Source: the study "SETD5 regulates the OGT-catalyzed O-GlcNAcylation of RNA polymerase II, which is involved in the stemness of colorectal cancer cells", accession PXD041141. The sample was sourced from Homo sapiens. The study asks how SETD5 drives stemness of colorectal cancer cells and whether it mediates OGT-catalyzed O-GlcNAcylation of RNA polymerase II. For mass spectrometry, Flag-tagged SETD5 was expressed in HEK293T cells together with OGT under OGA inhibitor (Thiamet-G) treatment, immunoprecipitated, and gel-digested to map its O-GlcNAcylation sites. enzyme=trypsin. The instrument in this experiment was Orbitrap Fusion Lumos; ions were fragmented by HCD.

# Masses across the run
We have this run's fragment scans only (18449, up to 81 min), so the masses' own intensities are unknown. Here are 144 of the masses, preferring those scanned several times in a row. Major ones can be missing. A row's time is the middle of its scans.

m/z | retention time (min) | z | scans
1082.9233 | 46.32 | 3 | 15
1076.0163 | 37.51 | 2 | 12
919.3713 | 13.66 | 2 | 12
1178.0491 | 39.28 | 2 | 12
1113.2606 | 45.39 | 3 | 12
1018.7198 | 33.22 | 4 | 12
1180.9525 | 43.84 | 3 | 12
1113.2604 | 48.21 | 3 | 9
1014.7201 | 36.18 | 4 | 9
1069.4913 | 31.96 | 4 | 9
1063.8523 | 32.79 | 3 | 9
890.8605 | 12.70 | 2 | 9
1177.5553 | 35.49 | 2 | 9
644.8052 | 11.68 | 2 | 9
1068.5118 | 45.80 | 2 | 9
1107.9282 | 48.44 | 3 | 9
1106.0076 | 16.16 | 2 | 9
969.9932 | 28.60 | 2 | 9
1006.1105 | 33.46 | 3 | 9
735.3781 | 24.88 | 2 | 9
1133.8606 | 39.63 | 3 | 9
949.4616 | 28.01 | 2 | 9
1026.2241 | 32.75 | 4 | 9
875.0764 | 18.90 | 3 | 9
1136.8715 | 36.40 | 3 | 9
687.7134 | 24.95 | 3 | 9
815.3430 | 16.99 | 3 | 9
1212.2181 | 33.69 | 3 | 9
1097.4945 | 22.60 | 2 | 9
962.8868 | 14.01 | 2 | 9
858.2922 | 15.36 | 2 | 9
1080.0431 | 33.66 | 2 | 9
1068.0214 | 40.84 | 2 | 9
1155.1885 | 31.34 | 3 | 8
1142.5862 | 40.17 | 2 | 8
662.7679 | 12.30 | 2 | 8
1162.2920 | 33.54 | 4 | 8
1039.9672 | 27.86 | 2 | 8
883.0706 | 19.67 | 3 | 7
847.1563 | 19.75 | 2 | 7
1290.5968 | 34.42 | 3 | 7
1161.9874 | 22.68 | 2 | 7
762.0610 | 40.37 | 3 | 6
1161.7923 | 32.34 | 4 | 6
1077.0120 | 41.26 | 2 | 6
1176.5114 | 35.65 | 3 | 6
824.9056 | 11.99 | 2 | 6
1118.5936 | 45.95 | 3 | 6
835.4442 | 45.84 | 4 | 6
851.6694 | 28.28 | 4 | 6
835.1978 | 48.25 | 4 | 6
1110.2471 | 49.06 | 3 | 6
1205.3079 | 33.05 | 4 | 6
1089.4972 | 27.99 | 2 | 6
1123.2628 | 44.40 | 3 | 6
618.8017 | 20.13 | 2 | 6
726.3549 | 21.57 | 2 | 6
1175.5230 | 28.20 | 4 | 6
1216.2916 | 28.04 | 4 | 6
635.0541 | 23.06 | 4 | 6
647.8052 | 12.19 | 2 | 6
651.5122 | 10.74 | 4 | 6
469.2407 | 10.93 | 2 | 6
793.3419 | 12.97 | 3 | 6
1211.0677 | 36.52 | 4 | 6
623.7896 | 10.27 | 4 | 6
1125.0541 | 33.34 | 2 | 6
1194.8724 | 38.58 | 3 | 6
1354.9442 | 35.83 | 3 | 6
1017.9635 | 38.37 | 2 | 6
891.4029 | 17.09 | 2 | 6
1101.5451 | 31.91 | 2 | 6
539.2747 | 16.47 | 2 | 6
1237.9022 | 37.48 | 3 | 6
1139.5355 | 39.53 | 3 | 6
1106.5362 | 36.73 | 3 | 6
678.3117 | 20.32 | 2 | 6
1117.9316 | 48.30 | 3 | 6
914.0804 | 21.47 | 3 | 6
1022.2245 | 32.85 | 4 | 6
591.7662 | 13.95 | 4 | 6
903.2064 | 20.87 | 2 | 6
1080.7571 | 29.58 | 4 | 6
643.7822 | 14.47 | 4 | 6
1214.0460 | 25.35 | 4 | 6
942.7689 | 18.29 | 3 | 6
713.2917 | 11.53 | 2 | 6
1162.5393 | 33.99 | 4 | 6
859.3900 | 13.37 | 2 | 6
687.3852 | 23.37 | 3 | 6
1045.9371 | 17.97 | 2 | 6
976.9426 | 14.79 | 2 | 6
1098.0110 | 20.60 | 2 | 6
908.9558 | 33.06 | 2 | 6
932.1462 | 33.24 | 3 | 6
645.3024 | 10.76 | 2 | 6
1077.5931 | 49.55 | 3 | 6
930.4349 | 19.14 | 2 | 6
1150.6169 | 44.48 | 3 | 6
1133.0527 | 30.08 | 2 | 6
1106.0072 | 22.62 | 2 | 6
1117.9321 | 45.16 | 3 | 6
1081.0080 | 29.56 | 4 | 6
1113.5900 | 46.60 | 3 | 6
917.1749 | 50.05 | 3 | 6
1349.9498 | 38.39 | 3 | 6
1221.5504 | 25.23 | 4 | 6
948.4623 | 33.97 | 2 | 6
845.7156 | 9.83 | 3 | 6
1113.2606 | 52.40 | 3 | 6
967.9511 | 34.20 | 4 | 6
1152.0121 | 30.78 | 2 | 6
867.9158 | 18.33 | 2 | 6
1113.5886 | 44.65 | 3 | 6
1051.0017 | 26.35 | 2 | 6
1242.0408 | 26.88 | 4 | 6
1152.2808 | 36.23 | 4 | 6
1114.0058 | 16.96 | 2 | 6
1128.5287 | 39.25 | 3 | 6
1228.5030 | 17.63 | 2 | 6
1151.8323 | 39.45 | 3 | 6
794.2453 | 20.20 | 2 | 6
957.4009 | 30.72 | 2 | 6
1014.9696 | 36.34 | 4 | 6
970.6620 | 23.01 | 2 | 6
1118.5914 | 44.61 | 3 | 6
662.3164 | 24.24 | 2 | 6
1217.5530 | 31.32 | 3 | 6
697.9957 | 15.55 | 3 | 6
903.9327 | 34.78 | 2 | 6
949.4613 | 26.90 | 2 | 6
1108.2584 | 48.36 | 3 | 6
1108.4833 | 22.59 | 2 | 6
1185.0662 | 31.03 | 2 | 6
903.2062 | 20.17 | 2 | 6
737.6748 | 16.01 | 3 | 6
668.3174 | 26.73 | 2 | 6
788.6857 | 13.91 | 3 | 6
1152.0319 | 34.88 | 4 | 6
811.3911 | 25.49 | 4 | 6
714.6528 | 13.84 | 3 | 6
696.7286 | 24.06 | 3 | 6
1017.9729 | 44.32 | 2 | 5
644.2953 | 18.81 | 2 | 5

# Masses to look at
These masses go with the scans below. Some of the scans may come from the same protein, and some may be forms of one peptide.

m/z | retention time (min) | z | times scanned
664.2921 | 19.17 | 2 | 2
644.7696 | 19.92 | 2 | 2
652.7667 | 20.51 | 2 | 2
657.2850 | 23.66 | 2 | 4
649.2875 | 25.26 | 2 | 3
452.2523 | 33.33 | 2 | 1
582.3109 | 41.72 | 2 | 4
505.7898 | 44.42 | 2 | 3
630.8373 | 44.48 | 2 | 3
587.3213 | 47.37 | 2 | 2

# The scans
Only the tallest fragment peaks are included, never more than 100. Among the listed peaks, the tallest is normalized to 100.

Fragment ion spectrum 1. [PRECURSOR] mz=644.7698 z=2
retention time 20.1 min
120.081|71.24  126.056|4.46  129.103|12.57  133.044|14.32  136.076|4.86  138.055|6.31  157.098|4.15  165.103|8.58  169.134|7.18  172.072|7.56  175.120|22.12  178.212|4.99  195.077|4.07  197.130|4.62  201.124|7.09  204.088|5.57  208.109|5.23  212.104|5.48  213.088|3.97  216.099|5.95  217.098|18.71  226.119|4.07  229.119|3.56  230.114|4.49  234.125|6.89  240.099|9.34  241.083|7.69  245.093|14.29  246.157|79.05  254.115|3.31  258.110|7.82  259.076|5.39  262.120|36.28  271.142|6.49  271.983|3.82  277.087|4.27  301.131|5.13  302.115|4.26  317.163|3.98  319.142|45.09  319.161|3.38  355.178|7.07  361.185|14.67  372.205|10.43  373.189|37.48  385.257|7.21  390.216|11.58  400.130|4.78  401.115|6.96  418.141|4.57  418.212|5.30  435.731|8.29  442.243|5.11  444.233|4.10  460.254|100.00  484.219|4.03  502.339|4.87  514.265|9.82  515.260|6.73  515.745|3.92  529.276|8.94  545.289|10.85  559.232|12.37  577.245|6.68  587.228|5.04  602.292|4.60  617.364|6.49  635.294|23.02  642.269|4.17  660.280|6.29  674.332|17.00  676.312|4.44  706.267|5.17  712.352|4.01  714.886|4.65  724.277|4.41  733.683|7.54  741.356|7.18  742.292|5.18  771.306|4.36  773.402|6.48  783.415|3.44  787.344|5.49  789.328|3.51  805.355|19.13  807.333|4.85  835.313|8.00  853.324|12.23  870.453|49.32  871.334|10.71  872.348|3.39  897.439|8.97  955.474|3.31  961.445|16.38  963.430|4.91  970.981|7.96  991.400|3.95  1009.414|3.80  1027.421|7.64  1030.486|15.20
Fragment assignments:
ion	m/z
y1	175.12
y2	246.16
y3	361.19
y4	460.25
y6	742.29
y7	871.33
y9	1027.42
b2	262.12
b3	319.14
b4	418.21
y4-H2O	442.24
y6-H2O	724.28
y7-H2O	853.32
y9-H2O	1009.41
b2-NH3	245.09
b3-H2O	301.13
b3-NH3	302.12
b6-H2O	660.28
a2	234.13
a4	390.22
internal GV-CO	129.10
internal GV	157.10
internal NG	172.07
internal VE-CO	201.12
internal VE	229.12
internal NGV	271.14
Imm-F	120.08
Putative IDs: {"FNGVEMC[Trioxidation]VDAR": 0.85, "none of these": 0.15}

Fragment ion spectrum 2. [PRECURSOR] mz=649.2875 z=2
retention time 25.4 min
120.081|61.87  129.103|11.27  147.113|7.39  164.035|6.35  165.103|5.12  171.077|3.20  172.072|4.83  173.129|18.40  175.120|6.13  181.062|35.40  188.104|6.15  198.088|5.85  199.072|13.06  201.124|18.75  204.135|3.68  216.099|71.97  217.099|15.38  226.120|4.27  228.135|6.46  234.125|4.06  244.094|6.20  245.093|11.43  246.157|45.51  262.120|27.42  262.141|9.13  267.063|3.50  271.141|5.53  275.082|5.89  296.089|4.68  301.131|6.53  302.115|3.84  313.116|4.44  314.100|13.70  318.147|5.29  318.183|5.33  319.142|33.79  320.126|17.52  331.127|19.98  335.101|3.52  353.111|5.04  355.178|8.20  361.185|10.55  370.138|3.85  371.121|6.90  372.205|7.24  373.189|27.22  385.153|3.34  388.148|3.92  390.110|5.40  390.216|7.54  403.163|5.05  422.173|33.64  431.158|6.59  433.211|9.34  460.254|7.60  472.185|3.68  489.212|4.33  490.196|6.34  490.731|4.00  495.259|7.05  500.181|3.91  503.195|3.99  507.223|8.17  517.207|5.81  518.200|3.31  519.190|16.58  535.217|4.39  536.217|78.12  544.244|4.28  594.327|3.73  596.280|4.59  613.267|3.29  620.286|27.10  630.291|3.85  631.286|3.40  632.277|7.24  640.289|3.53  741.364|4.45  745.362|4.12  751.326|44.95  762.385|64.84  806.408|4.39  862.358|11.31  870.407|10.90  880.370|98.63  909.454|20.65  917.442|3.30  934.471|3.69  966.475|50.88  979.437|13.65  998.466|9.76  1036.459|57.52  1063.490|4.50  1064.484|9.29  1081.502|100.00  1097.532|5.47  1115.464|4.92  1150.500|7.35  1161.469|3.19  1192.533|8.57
Compared with scan 1, this peptide measures about 9.04 Da heavier. Recurring here: scan 1's b2, b3, y1, y2, y3 and y4. Moved by the same mass: that scan's y6 to 751.33, y7 to 880.37, y9 to 1036.46.
Fragment assignments:
ion	m/z
y1	175.12
y2	246.16
y3	361.19
y4	460.25
y5	620.29
y6	751.33
y7	880.37
y8	979.44
y9	1036.46
y10	1150.50
b2	262.12
b3	319.14
y7-H2O	862.36
b2-NH3	245.09
b3-H2O	301.13
b3-NH3	302.12
a2	234.13
parent-H2O++	640.29
internal NGV	271.14
Imm-F	120.08
Putative IDs: {"FNGVEMC[Carbamidomethyl]VDAR": 0.99}

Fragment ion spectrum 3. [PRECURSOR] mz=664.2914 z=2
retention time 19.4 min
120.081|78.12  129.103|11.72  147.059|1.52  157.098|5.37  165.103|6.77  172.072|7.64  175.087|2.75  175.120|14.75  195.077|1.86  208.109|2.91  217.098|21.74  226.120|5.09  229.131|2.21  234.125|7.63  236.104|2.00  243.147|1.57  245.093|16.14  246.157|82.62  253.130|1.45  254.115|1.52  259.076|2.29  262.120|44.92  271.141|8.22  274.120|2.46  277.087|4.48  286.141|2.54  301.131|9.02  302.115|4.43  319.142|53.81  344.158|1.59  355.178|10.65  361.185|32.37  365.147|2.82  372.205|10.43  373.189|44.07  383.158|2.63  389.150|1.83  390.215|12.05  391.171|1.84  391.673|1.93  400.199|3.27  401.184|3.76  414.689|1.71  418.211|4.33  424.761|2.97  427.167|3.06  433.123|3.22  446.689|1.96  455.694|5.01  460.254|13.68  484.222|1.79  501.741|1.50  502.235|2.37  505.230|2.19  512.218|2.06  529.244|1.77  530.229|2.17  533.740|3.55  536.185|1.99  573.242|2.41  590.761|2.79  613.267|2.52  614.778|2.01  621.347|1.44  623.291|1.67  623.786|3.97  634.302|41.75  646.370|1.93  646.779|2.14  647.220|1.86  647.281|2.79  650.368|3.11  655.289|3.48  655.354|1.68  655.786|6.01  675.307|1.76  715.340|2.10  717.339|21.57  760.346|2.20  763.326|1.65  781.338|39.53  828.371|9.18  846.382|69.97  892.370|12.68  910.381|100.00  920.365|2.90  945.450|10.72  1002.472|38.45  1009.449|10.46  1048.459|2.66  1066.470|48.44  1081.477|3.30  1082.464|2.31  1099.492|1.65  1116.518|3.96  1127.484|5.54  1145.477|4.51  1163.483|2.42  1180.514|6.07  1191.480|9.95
Against scan 2, the neutral mass is about 30.01 Da heavier. Recurring here: scan 2's b2, b3, y1, y2, y3 and y4. Shifted by that mass: scan 2's y6 to 781.34, y7 to 910.38, y8 to 1009.45, y9 to 1066.47, y10 to 1180.51.
Fragment assignments:
ion	m/z
y1	175.12
y2	246.16
y3	361.19
y4	460.25
y5	634.30
y6	781.34
y6++	391.17
y7	910.38
y7++	455.69
y8	1009.45
y8++	505.23
y9	1066.47
y9++	533.74
y10	1180.51
y10++	590.76
b2	262.12
b3	319.14
b4	418.21
y2-NH3	229.13
y3-NH3	344.16
y6-CH4SO	717.34
y6-H2O	763.33
y7-CH4SO	846.38
y7-H2O	892.37
y7-H2O++	446.69
y8-CH4SO	945.45
y9-CH4SO	1002.47
y9-H2O	1048.46
y9-CH4SO++	501.74
y10-CH4SO	1116.52
y10-NH3	1163.48
b2-NH3	245.09
b3-H2O	301.13
b3-NH3	302.12
b4-H2O	400.20
b4-NH3	401.18
b5-H2O	529.24
b5-NH3	530.23
a2	234.13
a4	390.22
parent-H2O++	655.29
parent-NH3++	655.79
internal GV-CO	129.10
internal GV	157.10
internal NG	172.07
internal EM[Oxidation]-H2O	259.08
internal NGV	271.14
internal EM[Oxidation]	277.09
internal GVE	286.14
internal C[Propionamide]VD	389.15
internal M[Oxidation]C[Propionamide]VD	536.19
Imm-F	120.08
Putative IDs: {"FNGVEM[Oxidation]C[Propionamide]VDAR": 0.90}

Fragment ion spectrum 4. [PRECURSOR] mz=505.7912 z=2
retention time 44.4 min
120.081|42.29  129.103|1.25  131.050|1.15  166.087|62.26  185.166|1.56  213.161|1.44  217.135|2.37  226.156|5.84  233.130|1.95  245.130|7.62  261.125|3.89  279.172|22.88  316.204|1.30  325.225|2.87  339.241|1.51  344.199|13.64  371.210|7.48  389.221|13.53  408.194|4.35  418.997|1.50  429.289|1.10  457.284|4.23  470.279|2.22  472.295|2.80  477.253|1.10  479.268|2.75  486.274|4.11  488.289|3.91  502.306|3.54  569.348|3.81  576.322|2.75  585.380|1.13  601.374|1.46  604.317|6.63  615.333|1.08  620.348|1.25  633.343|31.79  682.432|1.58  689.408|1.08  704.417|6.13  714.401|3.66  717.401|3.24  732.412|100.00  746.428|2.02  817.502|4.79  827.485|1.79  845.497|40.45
Fragment assignments:
ion	m/z
y1	166.09
y2	279.17
b2	226.16
b3	389.22
b4	486.27
b5	633.34
b6	732.41
b7	845.50
b3-H2O	371.21
b5-H2O	615.33
b6-H2O	714.40
b7-H2O	827.49
a6	704.42
a7	817.50
internal VL-CO	185.17
internal VL	213.16
internal PF-CO	217.14
internal PY-CO	233.13
internal PF	245.13
internal PY	261.13
internal PFV	344.20
internal YPF	408.19
internal PFVL	457.28
internal PYPFV	604.32
internal PYPFVL	717.40
Imm-F	120.08
Putative IDs: {"KPYPFVLF": 0.99}

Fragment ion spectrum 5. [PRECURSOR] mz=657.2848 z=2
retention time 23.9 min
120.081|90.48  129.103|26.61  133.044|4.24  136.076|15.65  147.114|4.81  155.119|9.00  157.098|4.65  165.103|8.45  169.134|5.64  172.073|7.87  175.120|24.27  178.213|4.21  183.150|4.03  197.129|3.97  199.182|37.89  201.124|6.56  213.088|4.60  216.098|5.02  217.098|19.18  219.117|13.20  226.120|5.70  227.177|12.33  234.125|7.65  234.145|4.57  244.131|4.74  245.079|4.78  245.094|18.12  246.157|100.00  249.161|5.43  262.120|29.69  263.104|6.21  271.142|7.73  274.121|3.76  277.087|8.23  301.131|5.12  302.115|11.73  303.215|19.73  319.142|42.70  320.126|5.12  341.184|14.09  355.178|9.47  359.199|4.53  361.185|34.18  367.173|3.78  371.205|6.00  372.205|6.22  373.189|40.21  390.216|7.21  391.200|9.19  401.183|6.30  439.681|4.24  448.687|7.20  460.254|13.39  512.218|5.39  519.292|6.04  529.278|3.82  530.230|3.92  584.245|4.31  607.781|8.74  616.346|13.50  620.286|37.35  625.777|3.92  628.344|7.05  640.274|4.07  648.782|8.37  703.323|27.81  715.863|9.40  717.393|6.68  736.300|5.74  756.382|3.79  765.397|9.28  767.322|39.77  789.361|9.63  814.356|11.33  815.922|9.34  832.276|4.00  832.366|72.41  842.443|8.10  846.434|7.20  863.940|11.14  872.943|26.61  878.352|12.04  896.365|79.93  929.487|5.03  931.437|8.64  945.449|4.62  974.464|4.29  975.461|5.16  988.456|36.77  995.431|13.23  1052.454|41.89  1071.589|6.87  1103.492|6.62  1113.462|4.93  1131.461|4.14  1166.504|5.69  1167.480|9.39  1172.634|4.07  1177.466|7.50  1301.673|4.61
Relative to scan 3, the neutral mass is about 14.01 Da lighter. Shared peaks include scan 3's b2, b3, y1, y2, y3 and y4. Shifted by that mass, divided by the ion's charge: that scan's y5 to 620.29, y6 to 767.32, y7 to 896.37, y7++ to 448.69, y8 to 995.43.
Fragment assignments:
ion	m/z
y1	175.12
y2	246.16
y3	361.19
y4	460.25
y5	620.29
y6	767.32
y7	896.37
y7++	448.69
y8	995.43
y9	1052.45
y10	1166.50
b2	262.12
b3	319.14
y6-CH4SO	703.32
y7-CH4SO	832.37
y7-H2O	878.35
y7-H2O++	439.68
y8-CH4SO	931.44
y9-CH4SO	988.46
b2-NH3	245.09
b3-H2O	301.13
b3-NH3	302.12
b4-NH3	401.18
b5-NH3	530.23
a2	234.13
internal GV-CO	129.10
internal GV	157.10
internal NG	172.07
internal NGV	271.14
internal EM[Oxidation]	277.09
Imm-F	120.08
Imm-C(cam)	133.04
Putative IDs: {"FNGVEM[Oxidation]C[Carbamidomethyl]VDAR": 0.99}

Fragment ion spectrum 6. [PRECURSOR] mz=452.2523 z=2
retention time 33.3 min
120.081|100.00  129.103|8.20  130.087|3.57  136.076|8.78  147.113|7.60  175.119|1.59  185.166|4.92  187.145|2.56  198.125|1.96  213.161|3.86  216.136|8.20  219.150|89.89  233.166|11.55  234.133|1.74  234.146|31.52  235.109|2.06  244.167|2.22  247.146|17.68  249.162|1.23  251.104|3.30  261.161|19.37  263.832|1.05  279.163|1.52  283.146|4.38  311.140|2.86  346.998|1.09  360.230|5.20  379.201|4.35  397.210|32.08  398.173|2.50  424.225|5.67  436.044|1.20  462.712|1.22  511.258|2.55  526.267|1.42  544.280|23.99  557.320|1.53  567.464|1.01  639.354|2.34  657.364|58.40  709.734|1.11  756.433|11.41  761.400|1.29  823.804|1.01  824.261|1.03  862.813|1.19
Fragment assignments:
ion	m/z
y1	147.11
y2	234.15
y3	397.21
y4	544.28
y5	657.36
y6	756.43
b2	247.15
b3	360.23
y1-H2O	129.10
y1-NH3	130.09
y2-H2O	216.14
y3-H2O	379.20
y4-H2O	526.27
y5-H2O	639.35
a2	219.15
internal VL-CO	185.17
internal VL	213.16
internal LF-CO	233.17
internal YS	251.10
internal LF	261.16
internal FY-CO	283.15
internal FY	311.14
internal FYS	398.17
internal LFY	424.23
internal LFYS	511.26
Imm-F	120.08
Imm-Y	136.08
Putative IDs: {"FVLFYSK": 0.99}

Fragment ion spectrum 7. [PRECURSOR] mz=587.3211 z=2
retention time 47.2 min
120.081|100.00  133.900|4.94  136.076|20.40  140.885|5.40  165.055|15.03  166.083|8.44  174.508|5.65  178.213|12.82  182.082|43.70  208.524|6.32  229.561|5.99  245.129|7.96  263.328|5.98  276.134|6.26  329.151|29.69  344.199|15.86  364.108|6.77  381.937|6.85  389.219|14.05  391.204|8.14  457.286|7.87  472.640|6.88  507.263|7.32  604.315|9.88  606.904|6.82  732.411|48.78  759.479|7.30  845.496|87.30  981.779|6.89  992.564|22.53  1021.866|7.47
Compared with scan 4, the neutral mass is about 163.06 Da heavier. The peaks in common include that scan's b3, b6 and b7. Moved by the same mass: scan 4's y1 to 329.15 (y2 here).
Fragment assignments:
ion	m/z
y1	182.08
y2	329.15
b3	389.22
b6	732.41
b7	845.50
b8	992.56
internal PF	245.13
internal PFV	344.20
internal YPFV	507.26
internal PYPFV	604.32
Imm-F	120.08
Imm-Y	136.08
Putative IDs: {"KPYPFVLFY": 0.98}

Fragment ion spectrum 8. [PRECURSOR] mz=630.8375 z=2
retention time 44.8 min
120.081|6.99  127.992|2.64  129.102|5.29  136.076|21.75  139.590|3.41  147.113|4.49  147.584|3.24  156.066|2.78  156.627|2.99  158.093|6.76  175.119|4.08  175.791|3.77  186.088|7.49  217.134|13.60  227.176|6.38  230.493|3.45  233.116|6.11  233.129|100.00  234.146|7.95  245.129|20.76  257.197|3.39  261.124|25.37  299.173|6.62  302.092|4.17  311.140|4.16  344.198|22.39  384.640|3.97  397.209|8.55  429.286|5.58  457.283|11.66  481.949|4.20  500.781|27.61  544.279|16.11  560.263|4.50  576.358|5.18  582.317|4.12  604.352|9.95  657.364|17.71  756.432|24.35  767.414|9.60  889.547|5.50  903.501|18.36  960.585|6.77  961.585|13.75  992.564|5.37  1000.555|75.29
Compared with scan 6, this peptide measures about 357.17 Da heavier. The peaks in common include scan 6's y1, y2, y3, y4, y5 and y6.
Fragment assignments:
ion	m/z
y1	147.11
y2	234.15
y3	397.21
y4	544.28
y5	657.36
y6	756.43
y7	903.50
y8	1000.56
y8++	500.78
y9++	582.32
b2	261.12
y1-H2O	129.10
a2	233.13
internal PF-CO	217.13
internal PF	245.13
internal FY	311.14
internal PFV	344.20
internal PFVL	457.28
internal PFVLF	604.35
internal PFVLFY	767.41
Imm-F	120.08
Imm-Y	136.08
Putative IDs: {"PYPFVLFYSK": 0.99}

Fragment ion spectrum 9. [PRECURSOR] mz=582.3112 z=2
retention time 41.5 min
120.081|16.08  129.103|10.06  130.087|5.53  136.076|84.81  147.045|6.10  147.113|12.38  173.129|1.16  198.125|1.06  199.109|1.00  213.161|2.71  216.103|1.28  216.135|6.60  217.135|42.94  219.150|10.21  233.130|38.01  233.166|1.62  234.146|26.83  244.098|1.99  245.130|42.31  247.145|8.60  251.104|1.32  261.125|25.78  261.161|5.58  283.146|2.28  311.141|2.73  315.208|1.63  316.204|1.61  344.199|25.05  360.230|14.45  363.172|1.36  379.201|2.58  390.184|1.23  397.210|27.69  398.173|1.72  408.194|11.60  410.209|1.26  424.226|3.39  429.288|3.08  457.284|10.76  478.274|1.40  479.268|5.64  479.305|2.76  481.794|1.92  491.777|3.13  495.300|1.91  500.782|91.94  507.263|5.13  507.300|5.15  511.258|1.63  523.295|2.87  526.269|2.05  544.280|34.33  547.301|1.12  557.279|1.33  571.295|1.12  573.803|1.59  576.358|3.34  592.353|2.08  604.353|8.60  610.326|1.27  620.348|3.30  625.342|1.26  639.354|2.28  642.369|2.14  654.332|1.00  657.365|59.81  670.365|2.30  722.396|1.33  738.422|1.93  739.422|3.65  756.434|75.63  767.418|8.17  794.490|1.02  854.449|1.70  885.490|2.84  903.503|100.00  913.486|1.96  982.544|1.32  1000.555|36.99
Against scan 8, this peptide measures about 97.05 Da lighter. Recurring here: scan 8's y2, y3, y4, y5, y6, y7, y8 and y8++.
Fragment assignments:
ion	m/z
y1	147.11
y2	234.15
y3	397.21
y4	544.28
y5	657.37
y6	756.43
y7	903.50
y8	1000.56
y8++	500.78
b2	261.13
b3	408.19
b4	507.26
b5	620.35
b6	767.42
y1-H2O	129.10
y1-NH3	130.09
y2-H2O	216.14
y3-H2O	379.20
y4-H2O	526.27
y5-H2O	639.35
y6-H2O	738.42
y7-H2O	885.49
y8-H2O	982.54
y8-H2O++	491.78
b3-H2O	390.18
a2	233.13
a4	479.27
a5	592.35
a6	739.42
parent-NH3++	573.80
internal VL	213.16
internal PF-CO	217.14
internal FV-CO	219.15
internal LF-CO	233.17
internal PF	245.13
internal FV	247.15
internal YS	251.10
internal LF	261.16
internal FY-CO	283.15
internal FY	311.14
internal PFV	344.20
internal FVL	360.23
internal FYS	398.17
internal LFY	424.23
internal PFVL	457.28
internal FVLF	507.30
internal LFYS	511.26
internal VLFY	523.30
internal PFVLF	604.35
Imm-F	120.08
Imm-Y	136.08
Putative IDs: {"YPFVLFYSK": 0.99}

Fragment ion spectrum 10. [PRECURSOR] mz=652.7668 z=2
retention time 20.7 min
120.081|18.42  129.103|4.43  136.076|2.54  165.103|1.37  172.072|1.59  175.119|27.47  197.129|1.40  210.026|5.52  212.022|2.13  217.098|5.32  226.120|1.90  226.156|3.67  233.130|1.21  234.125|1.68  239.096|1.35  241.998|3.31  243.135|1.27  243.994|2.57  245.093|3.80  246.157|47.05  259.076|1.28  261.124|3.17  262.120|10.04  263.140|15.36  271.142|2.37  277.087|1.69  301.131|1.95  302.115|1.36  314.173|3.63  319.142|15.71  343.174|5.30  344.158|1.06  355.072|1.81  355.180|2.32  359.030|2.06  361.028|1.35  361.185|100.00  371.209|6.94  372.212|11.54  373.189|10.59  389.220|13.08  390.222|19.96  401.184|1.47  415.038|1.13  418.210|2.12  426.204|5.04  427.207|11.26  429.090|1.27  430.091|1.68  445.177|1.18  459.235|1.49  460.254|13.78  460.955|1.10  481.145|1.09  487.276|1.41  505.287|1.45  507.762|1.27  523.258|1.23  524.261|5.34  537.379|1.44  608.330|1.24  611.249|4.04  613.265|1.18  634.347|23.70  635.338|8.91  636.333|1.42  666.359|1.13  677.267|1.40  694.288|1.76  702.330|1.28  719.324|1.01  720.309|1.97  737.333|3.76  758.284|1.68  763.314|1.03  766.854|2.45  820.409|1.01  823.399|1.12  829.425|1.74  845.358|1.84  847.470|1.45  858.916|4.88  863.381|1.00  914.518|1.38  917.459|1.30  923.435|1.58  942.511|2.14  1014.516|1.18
Compared with scan 5, the neutral mass is about 9.04 Da lighter. Recurring here: scan 5's b2, b3, y1, y2, y3 and y4. Shifted by that mass: scan 5's y5 to 611.25, y6 to 758.28.
Fragment assignments:
ion	m/z
y1	175.12
y2	246.16
y3	361.19
y4	460.25
y5	611.25
y6	758.28
b2	262.12
b3	319.14
b4	418.21
b6	694.29
y3-H2O	343.17
y3-NH3	344.16
b2-NH3	245.09
b3-H2O	301.13
b3-NH3	302.12
b4-NH3	401.18
b6-NH3	677.27
a2	234.13
internal NG	172.07
internal EM[Oxidation]-H2O	259.08
internal NGV	271.14
internal EM[Oxidation]	277.09
Imm-F	120.08
Putative IDs: {"FNGVEM[Oxidation]C[Trioxidation]VDAR": 0.90}

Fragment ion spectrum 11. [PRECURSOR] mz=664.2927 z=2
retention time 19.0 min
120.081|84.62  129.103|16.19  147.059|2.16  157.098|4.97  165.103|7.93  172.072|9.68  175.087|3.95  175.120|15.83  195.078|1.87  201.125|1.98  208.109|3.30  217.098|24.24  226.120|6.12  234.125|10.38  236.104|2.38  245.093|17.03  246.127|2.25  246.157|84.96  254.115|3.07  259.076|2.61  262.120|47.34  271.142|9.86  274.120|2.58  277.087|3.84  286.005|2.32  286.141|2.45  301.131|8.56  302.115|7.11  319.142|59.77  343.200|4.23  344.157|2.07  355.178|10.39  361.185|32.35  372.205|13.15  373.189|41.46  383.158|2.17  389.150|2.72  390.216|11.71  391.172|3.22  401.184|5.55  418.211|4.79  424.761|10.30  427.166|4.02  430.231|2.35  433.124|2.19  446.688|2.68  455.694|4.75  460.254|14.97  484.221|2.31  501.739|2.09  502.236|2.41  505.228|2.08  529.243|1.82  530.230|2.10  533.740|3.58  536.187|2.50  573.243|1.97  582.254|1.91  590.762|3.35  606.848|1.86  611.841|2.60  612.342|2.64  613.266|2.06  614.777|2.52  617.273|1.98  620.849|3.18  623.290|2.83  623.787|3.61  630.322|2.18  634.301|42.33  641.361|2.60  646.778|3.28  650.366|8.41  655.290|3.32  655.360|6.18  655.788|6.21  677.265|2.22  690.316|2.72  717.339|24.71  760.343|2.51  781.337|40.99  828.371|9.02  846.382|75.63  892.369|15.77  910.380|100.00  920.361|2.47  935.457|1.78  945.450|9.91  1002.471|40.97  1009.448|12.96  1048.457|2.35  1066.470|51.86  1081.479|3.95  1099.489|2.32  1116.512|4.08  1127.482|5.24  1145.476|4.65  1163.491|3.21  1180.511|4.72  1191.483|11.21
The same precursor as scan 3 and at about the same time. Recurring here: that scan's y7, y7++, y8, y8++, y9, y9++, y10 and y10++.
Fragment assignments:
ion	m/z
y1	175.12
y2	246.16
y3	361.19
y4	460.25
y5	634.30
y6	781.34
y6++	391.17
y7	910.38
y7++	455.69
y8	1009.45
y8++	505.23
y9	1066.47
y9++	533.74
y10	1180.51
y10++	590.76
b2	262.12
b3	319.14
b4	418.21
y3-NH3	344.16
y5-NH3	617.27
y6-CH4SO	717.34
y7-CH4SO	846.38
y7-H2O	892.37
y7-H2O++	446.69
y8-CH4SO	945.45
y9-CH4SO	1002.47
y9-H2O	1048.46
y9-CH4SO++	501.74
y10-CH4SO	1116.51
y10-NH3	1163.49
b2-NH3	245.09
b3-H2O	301.13
b3-NH3	302.12
b4-NH3	401.18
b5-H2O	529.24
b5-NH3	530.23
b6-NH3	677.27
a2	234.13
a4	390.22
parent-H2O++	655.29
parent-NH3++	655.79
internal GV-CO	129.10
internal GV	157.10
internal NG	172.07
internal EM[Oxidation]-H2O	259.08
internal NGV	271.14
internal EM[Oxidation]	277.09
internal GVE	286.14
internal C[Propionamide]VD	389.15
internal M[Oxidation]C[Propionamide]VD	536.19
Imm-F	120.08
Putative IDs: {"FNGVEM[Oxidation]C[Propionamide]VDAR": 0.90}

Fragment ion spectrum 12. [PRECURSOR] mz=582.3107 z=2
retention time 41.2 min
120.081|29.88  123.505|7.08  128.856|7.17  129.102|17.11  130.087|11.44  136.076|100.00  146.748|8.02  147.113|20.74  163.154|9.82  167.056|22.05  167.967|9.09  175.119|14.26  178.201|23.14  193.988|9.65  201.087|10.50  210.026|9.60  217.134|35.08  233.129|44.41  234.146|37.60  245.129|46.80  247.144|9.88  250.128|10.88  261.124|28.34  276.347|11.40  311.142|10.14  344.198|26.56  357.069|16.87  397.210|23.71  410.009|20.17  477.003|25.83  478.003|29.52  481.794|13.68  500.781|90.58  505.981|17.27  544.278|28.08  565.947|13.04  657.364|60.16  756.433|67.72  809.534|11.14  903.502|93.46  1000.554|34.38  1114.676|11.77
Same precursor as scan 9 and at about the same time. The peaks in common include that scan's y2, y3, y4, y5, y6, y7, y8 and y8++.
Fragment assignments:
ion	m/z
y1	147.11
y2	234.15
y3	397.21
y4	544.28
y5	657.36
y6	756.43
y7	903.50
y8	1000.55
y8++	500.78
b2	261.12
y1-H2O	129.10
y1-NH3	130.09
a2	233.13
internal PF-CO	217.13
internal PF	245.13
internal FV	247.14
internal FY	311.14
internal PFV	344.20
Imm-F	120.08
Imm-Y	136.08
Putative IDs: {"YPFVLFYSK": 0.99}

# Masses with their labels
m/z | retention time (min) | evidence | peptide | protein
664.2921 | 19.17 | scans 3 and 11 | FNGVEM[Oxidation]C[Propionamide]VDAR | SETD5
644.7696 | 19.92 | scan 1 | FNGVEMC[Trioxidation]VDAR | SETD5
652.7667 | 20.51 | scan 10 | FNGVEM[Oxidation]C[Trioxidation]VDAR | SETD5
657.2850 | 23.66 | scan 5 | FNGVEM[Oxidation]C[Carbamidomethyl]VDAR | SETD5
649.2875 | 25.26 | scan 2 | FNGVEMC[Carbamidomethyl]VDAR | SETD5
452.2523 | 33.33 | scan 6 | FVLFYSK | SETD5 (or a close relative)
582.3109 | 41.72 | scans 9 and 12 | YPFVLFYSK | SETD5 (or a close relative)
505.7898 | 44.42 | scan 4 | KPYPFVLF | SETD5
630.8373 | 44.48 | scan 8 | PYPFVLFYSK | SETD5 (or a close relative)
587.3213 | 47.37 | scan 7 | KPYPFVLFY | SETD5

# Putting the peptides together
- Scans 1, 2, 3, 4, 5, 6, 7, 8, 9, 10, 11 and 12: 6 peptides of Histone-lysine N-methyltransferase SETD5 (SETD5, Q9C0A6). These scans cover residues 320-341 of its 1442 residues. 3 of the peptides could also come from a close relative.